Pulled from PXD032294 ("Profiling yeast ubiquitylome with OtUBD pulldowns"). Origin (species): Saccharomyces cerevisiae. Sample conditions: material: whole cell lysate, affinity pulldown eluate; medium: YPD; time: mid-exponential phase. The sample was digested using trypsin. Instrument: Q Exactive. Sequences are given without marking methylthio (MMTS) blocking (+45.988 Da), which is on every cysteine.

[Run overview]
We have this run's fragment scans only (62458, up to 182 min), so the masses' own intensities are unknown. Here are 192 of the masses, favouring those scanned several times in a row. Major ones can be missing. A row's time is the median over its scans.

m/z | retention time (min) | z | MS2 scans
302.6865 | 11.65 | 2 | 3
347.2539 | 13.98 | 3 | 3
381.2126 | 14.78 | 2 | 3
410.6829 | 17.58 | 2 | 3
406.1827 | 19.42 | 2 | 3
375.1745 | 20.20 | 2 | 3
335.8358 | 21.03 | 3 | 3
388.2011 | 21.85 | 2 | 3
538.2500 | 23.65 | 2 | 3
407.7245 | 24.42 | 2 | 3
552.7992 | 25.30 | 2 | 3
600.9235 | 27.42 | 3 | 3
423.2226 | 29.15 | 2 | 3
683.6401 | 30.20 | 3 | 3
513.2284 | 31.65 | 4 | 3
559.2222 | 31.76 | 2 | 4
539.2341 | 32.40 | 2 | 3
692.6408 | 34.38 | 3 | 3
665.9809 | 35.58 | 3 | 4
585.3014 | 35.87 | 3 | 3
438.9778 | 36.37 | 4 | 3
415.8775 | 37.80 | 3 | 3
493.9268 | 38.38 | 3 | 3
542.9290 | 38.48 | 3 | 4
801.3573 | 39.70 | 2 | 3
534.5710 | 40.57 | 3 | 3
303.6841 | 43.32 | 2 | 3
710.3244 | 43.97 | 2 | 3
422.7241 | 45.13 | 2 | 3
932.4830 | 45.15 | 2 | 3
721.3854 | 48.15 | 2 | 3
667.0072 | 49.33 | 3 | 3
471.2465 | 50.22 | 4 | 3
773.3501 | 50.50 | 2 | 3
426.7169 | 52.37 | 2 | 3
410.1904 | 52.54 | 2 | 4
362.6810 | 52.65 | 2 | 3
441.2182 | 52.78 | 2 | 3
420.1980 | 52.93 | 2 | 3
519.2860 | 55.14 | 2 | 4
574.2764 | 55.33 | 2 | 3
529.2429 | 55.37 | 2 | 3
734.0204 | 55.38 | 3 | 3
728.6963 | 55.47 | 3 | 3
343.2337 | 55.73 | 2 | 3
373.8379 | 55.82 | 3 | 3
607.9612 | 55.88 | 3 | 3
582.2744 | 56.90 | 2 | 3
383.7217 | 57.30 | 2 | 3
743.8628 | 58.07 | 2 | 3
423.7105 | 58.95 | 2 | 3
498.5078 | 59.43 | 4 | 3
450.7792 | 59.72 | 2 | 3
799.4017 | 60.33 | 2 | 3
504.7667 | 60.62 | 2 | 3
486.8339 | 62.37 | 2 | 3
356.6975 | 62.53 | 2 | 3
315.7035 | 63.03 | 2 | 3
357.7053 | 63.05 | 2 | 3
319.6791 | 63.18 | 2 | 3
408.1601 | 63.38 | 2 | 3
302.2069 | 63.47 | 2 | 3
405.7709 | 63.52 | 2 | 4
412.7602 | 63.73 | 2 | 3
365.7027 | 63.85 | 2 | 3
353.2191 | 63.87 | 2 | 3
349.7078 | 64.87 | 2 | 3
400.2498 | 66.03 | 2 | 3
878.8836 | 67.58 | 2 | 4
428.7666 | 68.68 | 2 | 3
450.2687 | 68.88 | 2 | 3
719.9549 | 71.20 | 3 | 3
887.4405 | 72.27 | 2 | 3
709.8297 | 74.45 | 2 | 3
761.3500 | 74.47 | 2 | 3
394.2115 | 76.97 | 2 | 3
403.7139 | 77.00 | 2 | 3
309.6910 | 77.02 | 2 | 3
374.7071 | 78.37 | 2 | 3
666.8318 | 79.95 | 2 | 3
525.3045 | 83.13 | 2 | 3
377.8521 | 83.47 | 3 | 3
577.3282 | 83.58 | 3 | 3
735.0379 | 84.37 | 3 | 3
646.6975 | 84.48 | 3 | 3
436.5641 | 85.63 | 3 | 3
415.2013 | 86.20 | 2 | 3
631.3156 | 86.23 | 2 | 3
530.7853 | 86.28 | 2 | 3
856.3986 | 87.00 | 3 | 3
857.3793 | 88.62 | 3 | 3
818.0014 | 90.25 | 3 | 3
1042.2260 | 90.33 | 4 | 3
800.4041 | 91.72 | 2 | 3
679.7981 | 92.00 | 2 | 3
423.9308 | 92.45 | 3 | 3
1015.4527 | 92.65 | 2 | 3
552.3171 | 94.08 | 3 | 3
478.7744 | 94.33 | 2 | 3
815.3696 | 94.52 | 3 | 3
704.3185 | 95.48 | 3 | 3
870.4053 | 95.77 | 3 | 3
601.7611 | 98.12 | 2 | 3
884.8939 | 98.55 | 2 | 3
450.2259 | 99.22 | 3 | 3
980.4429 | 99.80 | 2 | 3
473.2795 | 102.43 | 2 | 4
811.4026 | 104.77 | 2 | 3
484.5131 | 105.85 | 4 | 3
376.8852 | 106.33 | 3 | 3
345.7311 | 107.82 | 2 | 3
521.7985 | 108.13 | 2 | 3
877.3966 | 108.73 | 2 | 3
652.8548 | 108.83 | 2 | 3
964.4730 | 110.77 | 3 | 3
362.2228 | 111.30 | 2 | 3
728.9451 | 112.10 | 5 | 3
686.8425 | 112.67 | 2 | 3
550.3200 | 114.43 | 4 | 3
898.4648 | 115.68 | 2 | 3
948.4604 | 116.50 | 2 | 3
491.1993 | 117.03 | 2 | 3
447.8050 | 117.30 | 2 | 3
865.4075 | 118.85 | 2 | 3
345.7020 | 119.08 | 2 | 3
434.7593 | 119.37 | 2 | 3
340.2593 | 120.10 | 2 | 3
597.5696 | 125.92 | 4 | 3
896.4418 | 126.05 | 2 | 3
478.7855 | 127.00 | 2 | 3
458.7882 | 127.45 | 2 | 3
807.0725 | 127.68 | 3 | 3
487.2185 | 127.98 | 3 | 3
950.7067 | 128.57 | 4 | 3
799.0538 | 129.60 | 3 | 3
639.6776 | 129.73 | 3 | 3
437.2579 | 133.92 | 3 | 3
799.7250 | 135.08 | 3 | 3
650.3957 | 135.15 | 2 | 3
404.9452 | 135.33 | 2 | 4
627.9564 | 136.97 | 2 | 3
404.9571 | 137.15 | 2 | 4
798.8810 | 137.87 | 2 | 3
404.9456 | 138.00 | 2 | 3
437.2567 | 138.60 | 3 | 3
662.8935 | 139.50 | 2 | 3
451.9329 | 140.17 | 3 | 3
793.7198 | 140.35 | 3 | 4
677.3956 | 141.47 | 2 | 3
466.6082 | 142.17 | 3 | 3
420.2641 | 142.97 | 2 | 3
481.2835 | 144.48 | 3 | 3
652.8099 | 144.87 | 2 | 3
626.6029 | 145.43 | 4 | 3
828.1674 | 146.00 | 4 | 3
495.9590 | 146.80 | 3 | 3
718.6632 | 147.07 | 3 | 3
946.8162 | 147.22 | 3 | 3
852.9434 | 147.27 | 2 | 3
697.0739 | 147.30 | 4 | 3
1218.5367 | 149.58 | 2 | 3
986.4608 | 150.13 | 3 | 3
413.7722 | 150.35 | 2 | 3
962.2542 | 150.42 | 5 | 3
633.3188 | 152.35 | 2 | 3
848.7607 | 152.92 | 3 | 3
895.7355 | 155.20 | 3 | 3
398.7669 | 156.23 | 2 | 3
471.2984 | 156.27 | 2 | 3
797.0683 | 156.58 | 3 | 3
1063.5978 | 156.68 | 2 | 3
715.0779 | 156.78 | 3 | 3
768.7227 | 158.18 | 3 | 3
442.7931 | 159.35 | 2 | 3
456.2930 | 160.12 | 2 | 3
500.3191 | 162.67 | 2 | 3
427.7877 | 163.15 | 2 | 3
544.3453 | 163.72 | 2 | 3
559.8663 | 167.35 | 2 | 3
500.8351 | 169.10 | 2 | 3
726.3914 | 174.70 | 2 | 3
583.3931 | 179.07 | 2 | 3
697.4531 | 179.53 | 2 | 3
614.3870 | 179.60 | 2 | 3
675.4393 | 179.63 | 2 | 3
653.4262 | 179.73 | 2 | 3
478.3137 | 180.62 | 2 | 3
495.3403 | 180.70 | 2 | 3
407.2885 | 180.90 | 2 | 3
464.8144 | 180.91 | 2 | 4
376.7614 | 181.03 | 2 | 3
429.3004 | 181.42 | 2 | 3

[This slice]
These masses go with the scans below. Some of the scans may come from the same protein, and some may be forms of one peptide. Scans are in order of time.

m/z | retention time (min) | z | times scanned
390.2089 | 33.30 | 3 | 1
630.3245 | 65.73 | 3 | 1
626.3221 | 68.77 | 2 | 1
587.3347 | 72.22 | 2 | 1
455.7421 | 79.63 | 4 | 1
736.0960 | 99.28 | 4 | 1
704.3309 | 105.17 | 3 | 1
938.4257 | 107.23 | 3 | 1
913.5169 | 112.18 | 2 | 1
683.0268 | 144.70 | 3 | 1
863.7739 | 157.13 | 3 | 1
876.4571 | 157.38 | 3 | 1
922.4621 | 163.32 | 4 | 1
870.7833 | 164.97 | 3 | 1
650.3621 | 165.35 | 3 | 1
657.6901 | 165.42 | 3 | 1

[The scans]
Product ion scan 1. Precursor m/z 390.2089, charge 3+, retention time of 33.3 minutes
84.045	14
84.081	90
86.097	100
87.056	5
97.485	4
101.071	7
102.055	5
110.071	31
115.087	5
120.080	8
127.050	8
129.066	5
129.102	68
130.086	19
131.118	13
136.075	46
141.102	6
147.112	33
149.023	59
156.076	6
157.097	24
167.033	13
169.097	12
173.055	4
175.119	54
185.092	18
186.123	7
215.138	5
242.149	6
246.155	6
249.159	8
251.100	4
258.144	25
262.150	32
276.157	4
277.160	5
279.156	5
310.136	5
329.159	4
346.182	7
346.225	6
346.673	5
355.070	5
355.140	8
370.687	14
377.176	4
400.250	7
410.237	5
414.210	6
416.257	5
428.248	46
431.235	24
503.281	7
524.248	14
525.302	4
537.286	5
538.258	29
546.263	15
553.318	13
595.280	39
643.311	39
Explained peaks: none
Best match: none found

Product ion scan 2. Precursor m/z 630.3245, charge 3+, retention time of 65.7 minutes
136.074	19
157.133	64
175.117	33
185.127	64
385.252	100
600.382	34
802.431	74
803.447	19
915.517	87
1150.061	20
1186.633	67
Explained peaks: 157.133 a2; 175.117 y1; 185.127 b2; 385.252 y3; 600.382 y5; 802.431 y7; 915.517 y8; 1186.633 y11
Best match: LASTENSN(deam)GVLSDSKPIR
Certainty: 85%
Alternatives: none found
Source protein: Peroxisomal membrane protein PEX30 (PEX30, Q06169)

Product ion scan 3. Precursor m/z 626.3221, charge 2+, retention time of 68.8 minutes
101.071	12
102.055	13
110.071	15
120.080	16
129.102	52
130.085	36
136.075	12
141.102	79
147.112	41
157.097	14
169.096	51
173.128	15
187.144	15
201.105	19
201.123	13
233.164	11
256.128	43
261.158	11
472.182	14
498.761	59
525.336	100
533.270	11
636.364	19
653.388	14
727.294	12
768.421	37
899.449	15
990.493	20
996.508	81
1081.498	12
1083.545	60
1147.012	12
Explained peaks: 101.071 Imm-Q; 129.102 y1-H2O; 130.085 y1-NH3; 141.102 a2; 147.112 y1; 169.096 b2; 256.128 b3; 472.182 internal PMDQ; 498.761 y9²⁺; 525.336 y5; 533.270 y10-H2O²⁺; 636.364 y6-NH3; 653.388 y6; 768.421 y7; 996.508 y9; 1083.545 y10
Best match: APSPMDQPPAIK
Certainty: 99%
Alternatives: none found
Source protein: Uncharacterized protein YPR063C (YPR063C, Q12160)

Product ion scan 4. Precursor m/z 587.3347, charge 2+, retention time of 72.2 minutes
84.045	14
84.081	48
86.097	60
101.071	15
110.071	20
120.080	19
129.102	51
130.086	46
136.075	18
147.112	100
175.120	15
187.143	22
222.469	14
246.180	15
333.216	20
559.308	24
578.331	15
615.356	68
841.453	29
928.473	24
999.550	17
Explained peaks: 84.045 Imm-E-H2O; 84.081 Imm-K-NH3; 86.097 Imm-L/I; 120.080 Imm-F; 129.102 y1-H2O; 130.086 y1-NH3; 147.112 y1; 246.180 y2; 333.216 y3; 559.308 y5; 578.331 parent-H2O²⁺; 615.356 b5; 841.453 b7; 928.473 b8; 999.550 y9-H2O
Best match: RTPFIPESVK
Certainty: 90%
Alternatives: none found
Source protein: Nucleolar GTP-binding protein 1 (NOG1, Q02892)

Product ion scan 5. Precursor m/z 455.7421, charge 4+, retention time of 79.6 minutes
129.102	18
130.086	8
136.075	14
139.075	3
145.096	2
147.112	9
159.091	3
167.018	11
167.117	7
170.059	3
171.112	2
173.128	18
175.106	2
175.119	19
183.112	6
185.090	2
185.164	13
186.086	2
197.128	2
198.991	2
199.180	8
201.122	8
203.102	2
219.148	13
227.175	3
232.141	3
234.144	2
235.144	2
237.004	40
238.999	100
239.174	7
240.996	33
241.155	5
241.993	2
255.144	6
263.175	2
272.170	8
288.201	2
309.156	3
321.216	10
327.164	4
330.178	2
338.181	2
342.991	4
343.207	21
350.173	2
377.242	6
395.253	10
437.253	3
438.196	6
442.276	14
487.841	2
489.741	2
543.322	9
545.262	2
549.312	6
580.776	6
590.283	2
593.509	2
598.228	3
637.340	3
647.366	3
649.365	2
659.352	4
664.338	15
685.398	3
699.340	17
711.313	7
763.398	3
Explained peaks: 159.091 Imm-W; 175.106 a2; 175.119 y1; 185.090 b2-H2O; 203.102 b2; 255.144 y2-NH3; 272.170 y2; 343.207 y3; 438.196 b7-H2O²⁺; 442.276 y4; 543.322 y5; 545.262 b9-H2O²⁺; 580.776 b10-H2O²⁺
Best match: TTEWHTHITAVTVAPR
Certainty: 90%
Alternatives: none found
Source protein: N-terminal acetyltransferase B complex catalytic subunit NAT3 (NAT3, Q06504)

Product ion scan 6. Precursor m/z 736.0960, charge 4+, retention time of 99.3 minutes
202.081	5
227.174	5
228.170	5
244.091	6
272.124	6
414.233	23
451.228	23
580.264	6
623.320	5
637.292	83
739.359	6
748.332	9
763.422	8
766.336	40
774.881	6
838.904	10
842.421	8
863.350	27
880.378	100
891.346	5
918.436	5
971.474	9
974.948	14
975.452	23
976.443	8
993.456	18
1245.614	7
Explained peaks: 202.081 internal SN; 228.170 b2; 244.091 internal NE; 272.124 internal AEA; 414.233 b4; 451.228 y3; 580.264 y4; 637.292 y5; 748.332 y6-H2O; 766.336 y6; 838.904 b15²⁺; 842.421 b8; 863.350 y7-NH3; 880.378 y7; 971.474 b9; 974.948 b18²⁺; 975.452 y8-H2O; 976.443 y8-NH3; 993.456 y8
Best match: KVGEPTTEETKEFAEASNINEGEFER
Certainty: 90%
Alternatives: none found
Source protein: Peroxisomal membrane protein PEX30 (PEX30, Q06169)

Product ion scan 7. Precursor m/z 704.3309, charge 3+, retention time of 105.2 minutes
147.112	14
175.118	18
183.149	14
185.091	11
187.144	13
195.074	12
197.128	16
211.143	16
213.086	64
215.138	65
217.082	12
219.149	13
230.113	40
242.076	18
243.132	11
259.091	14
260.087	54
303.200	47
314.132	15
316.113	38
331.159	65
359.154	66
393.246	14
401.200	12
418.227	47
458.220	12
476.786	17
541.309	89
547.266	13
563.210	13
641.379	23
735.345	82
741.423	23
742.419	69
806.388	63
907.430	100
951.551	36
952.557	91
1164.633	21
Explained peaks: 147.112 y1; 242.076 b3-H2O; 260.087 b3; 303.200 y3; 331.159 a4; 359.154 b4; 401.200 y4-NH3; 418.227 y4; 458.220 b5; 547.266 y5; 735.345 y7; 806.388 y8; 907.430 y9
Best match: GSDVVFGDQDALTASTEN(deam)GVK
Certainty: 98%
Alternatives: none found
Source protein: Nucleolar GTP-binding protein 1 (NOG1, Q02892)

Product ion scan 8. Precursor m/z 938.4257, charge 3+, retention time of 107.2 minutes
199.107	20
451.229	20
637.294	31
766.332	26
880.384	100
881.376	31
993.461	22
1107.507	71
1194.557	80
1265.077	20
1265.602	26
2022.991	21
Relative to scan 6, the neutral mass is about 128.10 Da lighter. Recurring here: that scan's y3, y5, y6, y7 and y8.
Explained peaks: 199.107 internal PT; 451.229 y3; 637.294 y5; 766.332 y6; 880.384 y7; 993.461 y8; 1107.507 y9; 1194.557 y10
Best match: VGEPTTEETKEFAEASNINEGEFER
Certainty: 90%
Alternatives: none found
Source protein: Peroxisomal membrane protein PEX30 (PEX30, Q06169)

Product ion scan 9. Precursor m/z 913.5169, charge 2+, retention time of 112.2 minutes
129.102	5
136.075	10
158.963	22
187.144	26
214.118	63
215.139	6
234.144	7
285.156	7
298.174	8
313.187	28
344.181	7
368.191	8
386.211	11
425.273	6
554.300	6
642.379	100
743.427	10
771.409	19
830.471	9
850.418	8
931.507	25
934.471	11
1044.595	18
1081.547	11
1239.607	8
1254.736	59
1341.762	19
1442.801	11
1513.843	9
Explained peaks: 129.102 y1-H2O; 187.144 internal LT-CO; 214.118 b2; 215.139 internal LT; 234.144 y2; 285.156 internal NVA; 298.174 internal SPL; 313.187 b3; 425.273 internal PLLT; 554.300 b6-H2O; 642.379 y6; 743.427 y7; 931.507 y9; 1044.595 y10; 1254.736 y12; 1341.762 y13; 1442.801 y14; 1513.843 y15
Best match: VNVATSPLLTSTPPTISK
Certainty: 99%
Alternatives: none found
Source protein: Peroxisomal membrane protein PEX30 (PEX30, Q06169)

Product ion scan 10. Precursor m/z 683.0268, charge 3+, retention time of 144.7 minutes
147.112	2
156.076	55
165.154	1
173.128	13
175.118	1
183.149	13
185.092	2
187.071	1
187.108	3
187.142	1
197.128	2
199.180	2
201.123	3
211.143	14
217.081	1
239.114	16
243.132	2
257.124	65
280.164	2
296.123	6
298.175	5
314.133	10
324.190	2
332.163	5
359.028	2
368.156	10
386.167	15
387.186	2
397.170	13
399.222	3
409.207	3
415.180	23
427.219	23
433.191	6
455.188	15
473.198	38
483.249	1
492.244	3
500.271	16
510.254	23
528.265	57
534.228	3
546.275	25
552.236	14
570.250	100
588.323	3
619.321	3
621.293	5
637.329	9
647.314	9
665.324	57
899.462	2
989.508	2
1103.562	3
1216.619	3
Explained peaks: 173.128 a2; 175.118 y1; 201.123 b2; 387.186 b4; 500.271 b5; 588.323 y4; 647.314 b6; 989.508 y8; 1103.562 y9; 1216.619 y10
Best match: SLGELM(ox)AIINSTNVHYIR
Certainty: 90%
Alternatives: none found
Source protein: Myosin-4 (MYO4, P32492)

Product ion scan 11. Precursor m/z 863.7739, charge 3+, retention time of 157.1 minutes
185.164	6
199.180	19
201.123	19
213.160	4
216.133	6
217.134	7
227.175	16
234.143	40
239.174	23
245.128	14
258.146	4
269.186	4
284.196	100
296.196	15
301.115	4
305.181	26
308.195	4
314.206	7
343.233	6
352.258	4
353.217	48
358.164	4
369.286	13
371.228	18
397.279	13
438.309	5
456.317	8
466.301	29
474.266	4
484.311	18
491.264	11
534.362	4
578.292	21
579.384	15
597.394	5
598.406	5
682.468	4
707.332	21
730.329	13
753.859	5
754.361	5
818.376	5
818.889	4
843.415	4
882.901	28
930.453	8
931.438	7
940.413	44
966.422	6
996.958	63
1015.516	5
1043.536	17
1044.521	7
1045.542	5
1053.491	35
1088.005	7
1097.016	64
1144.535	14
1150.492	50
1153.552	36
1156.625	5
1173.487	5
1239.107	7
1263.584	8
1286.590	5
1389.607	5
Explained peaks: 199.180 internal IL-CO; 201.123 internal LS; 216.133 y2-H2O; 227.175 internal IL; 234.143 y2; 284.196 b3; 296.196 internal ILS-H2O; 305.181 y3; 314.206 internal ILS; 369.286 a4; 371.228 internal GILS; 397.279 b4; 456.317 a5; 466.301 b5-H2O; 484.311 b5; 491.264 y4; 578.292 y5; 579.384 b6-H2O; 597.394 b6; 707.332 y6; 753.859 y14²⁺; 754.361 y14²⁺+i; 818.376 y15²⁺; 882.901 y16²⁺; 940.413 y17²⁺; 966.422 y9; 996.958 y18²⁺; 1053.491 y19²⁺; 1088.005 y20-H2O²⁺; 1097.016 y20²⁺; 1150.492 y11; 1153.552 y21²⁺; 1263.584 y12
Best match: LGILSLLDEESRLPSGSDESWASK
Certainty: 99%
Alternatives: none found
Source protein: Myosin-4 (MYO4, P32492)

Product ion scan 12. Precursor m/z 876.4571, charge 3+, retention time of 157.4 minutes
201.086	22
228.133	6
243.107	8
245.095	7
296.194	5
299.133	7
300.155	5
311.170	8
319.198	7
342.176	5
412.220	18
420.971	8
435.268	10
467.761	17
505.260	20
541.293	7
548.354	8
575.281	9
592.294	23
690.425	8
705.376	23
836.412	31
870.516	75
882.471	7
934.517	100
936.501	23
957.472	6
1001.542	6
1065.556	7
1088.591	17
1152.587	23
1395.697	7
Explained peaks: 342.176 internal VNQ; 435.268 y3; 467.761 y8²⁺; 541.293 internal PSISGV; 548.354 y4; 575.281 b6-H2O; 690.425 y6; 870.516 y8-CH4SO; 934.517 y8; 1065.556 y9; 1088.591 y10-CH4SO; 1152.587 y10
Best match: GLYSATPSISGVVNQSMPM(ox)AAIFLR picked at isotope +1
Certainty: 85%
Alternatives: none found
Source protein: Uncharacterized protein YPR063C (YPR063C, Q12160)

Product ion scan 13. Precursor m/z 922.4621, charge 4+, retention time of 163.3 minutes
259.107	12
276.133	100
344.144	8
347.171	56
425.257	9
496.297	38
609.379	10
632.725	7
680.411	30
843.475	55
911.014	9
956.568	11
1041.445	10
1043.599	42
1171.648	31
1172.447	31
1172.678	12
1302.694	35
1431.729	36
Explained peaks: 259.107 b2-NH3; 276.133 b2; 347.171 b3; 425.257 y3; 496.297 y4; 609.379 y5; 680.411 y6; 843.475 y7; 956.568 y8; 1043.599 y9; 1171.648 y10; 1302.694 y11; 1431.729 y12
Best match: FQAIDTPGILDRPTEEMNNIEMQSIYAIAHLR
Certainty: 90%
Alternatives: none found
Source protein: Nucleolar GTP-binding protein 1 (NOG1, Q02892)

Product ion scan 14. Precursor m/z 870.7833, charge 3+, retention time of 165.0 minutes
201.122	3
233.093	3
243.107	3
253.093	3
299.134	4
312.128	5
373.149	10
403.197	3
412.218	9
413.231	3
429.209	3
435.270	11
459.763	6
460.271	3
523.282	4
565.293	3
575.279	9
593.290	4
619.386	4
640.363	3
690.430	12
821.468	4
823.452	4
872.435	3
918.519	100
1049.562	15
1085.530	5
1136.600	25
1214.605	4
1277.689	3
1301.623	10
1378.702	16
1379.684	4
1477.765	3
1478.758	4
Explained peaks: 201.122 internal SI; 243.107 internal NQ; 403.197 b4-H2O; 429.209 internal VNQS; 435.270 y3; 459.763 y8²⁺; 565.293 a6; 575.279 b6-H2O; 593.290 b6; 619.386 y5; 690.430 y6; 821.468 y7; 872.435 b9-H2O; 918.519 y8; 1049.562 y9; 1136.600 y10; 1378.702 y12; 1477.765 y13; 1478.758 y13+i
Best match: GLYSATPSISGVVNQSMPMAAIFLR
Certainty: 90%
Alternatives: none found
Source protein: Uncharacterized protein YPR063C (YPR063C, Q12160)

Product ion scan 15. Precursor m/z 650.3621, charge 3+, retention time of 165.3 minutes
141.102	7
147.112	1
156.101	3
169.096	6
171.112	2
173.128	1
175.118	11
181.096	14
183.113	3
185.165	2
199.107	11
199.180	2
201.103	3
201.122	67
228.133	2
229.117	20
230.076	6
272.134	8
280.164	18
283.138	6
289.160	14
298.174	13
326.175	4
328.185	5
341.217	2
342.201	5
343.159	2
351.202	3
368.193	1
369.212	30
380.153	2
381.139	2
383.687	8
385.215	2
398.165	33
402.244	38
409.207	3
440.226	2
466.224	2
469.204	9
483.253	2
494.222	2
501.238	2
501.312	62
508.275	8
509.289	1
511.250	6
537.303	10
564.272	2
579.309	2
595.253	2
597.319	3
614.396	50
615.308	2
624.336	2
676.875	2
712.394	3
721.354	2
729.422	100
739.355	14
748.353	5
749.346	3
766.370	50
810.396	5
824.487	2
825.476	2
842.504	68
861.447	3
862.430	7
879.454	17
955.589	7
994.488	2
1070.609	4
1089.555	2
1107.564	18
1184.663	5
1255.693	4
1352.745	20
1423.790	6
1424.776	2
Explained peaks: 141.102 internal AP-CO; 169.096 internal AP; 171.112 internal VA; 175.118 y1; 181.096 internal PT-H2O; 199.107 internal PT; 201.122 a2; 228.133 internal LN; 229.117 b2; 230.076 internal ND; 272.134 y2-NH3; 283.138 internal PAN; 289.160 y2; 298.174 a3; 328.185 internal DIV; 342.201 internal DLL; 343.159 internal NDL; 369.212 internal PTVA; 385.215 y3-NH3; 398.165 internal PAND; 402.244 y3; 409.207 b4-H2O; 501.312 y4; 508.275 b5-H2O; 511.250 internal PANDL; 537.303 internal PTVAPA; 579.309 b6-H2O; 597.319 b6; 614.396 y5; 624.336 internal PANDLL; 676.875 y12²⁺; 712.394 y13²⁺; 729.422 y6; 824.487 y7-H2O; 825.476 y7-NH3; 842.504 y7; 861.447 b9-H2O; 862.430 b9-NH3; 879.454 b9; 955.589 y8; 994.488 b10; 1070.609 y9; 1089.555 b11-H2O; 1107.564 b11; 1184.663 y10; 1255.693 y11; 1352.745 y12; 1423.790 y13
Best match: DIPTVAPANDLLDIVLNR
Certainty: 99%
Alternatives: none found
Source protein: Nucleolar GTP-binding protein 1 (NOG1, Q02892)

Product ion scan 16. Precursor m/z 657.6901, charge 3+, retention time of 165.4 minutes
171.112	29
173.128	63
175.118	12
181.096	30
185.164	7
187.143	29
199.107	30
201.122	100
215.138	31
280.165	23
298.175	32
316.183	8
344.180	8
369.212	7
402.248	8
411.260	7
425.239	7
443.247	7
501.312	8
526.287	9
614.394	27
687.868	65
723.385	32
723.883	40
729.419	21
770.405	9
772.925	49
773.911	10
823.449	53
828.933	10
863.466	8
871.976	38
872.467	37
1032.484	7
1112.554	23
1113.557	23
Against scan 15, the neutral mass is about 21.98 Da heavier. Recurring here: that scan's y1, y3, y4, y5 and y6. Shifted by that mass, divided by the ion's charge: that scan's y12²⁺ to 687.868, y13²⁺ to 723.385.
Explained peaks: 171.112 internal VA; 175.118 y1; 181.096 internal PT-H2O; 199.107 internal PT; 201.122 a2; 298.175 a3; 369.212 internal PTVA; 402.248 y3; 411.260 internal IPTV; 501.312 y4; 526.287 b5; 614.394 y5; 687.868 y12²⁺; 723.385 y13²⁺; 723.883 y13²⁺+i; 729.419 y6; 772.925 y14²⁺; 823.449 y15²⁺; 863.466 y16-NH3²⁺; 871.976 y16²⁺
Best match: DIPTVAPANDLLDIVLNR + a sodium ion in place of a proton (+21.982 Da) (site open)
Certainty: 90%
Alternatives: none found
Source protein: Nucleolar GTP-binding protein 1 (NOG1, Q02892)

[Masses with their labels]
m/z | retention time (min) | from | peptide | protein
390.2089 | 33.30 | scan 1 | unknown | -
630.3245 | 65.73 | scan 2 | LASTENSN(deam)GVLSDSKPIR | PEX30
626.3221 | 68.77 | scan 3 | APSPMDQPPAIK | YPR063C
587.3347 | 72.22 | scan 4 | RTPFIPESVK | NOG1
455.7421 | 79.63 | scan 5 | TTEWHTHITAVTVAPR | NAT3
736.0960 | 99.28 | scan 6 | KVGEPTTEETKEFAEASNINEGEFER | PEX30
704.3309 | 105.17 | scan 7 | GSDVVFGDQDALTASTEN(deam)GVK | NOG1
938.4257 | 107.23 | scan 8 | VGEPTTEETKEFAEASNINEGEFER | PEX30
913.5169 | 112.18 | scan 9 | VNVATSPLLTSTPPTISK | PEX30
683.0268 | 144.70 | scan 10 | SLGELM(ox)AIINSTNVHYIR | MYO4
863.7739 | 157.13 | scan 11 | LGILSLLDEESRLPSGSDESWASK | MYO4
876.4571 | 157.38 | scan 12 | GLYSATPSISGVVNQSMPM(ox)AAIFLR picked at isotope +1 | YPR063C
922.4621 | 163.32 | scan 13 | FQAIDTPGILDRPTEEMNNIEMQSIYAIAHLR | NOG1
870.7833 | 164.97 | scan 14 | GLYSATPSISGVVNQSMPMAAIFLR | YPR063C
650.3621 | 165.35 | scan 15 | DIPTVAPANDLLDIVLNR | NOG1
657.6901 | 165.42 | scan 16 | DIPTVAPANDLLDIVLNR, carrying a sodium ion in place of a proton (+21.982 Da) at an undetermined site | NOG1

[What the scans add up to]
- Scans 2, 6, 8 and 9: 4 peptides of Peroxisomal membrane protein PEX30 (PEX30, Q06169). These scans cover residues 56-73, 269-286 and 456-481 of its 523 residues.
- Scans 3, 12 and 14: 2 peptides of Uncharacterized protein YPR063C (YPR063C, Q12160). These scans cover residues 23-47 and 79-90 of its 140 residues.
- Scans 4, 7, 13, 15 and 16: 4 peptides of Nucleolar GTP-binding protein 1 (NOG1, Q02892). These scans cover residues 7-24, 216-247, 374-383 and 562-582 of its 647 residues.
- Scans 10 and 11: 2 peptides of Myosin-4 (MYO4, P32492). These scans cover residues 515-538 and 646-663 of its 1471 residues.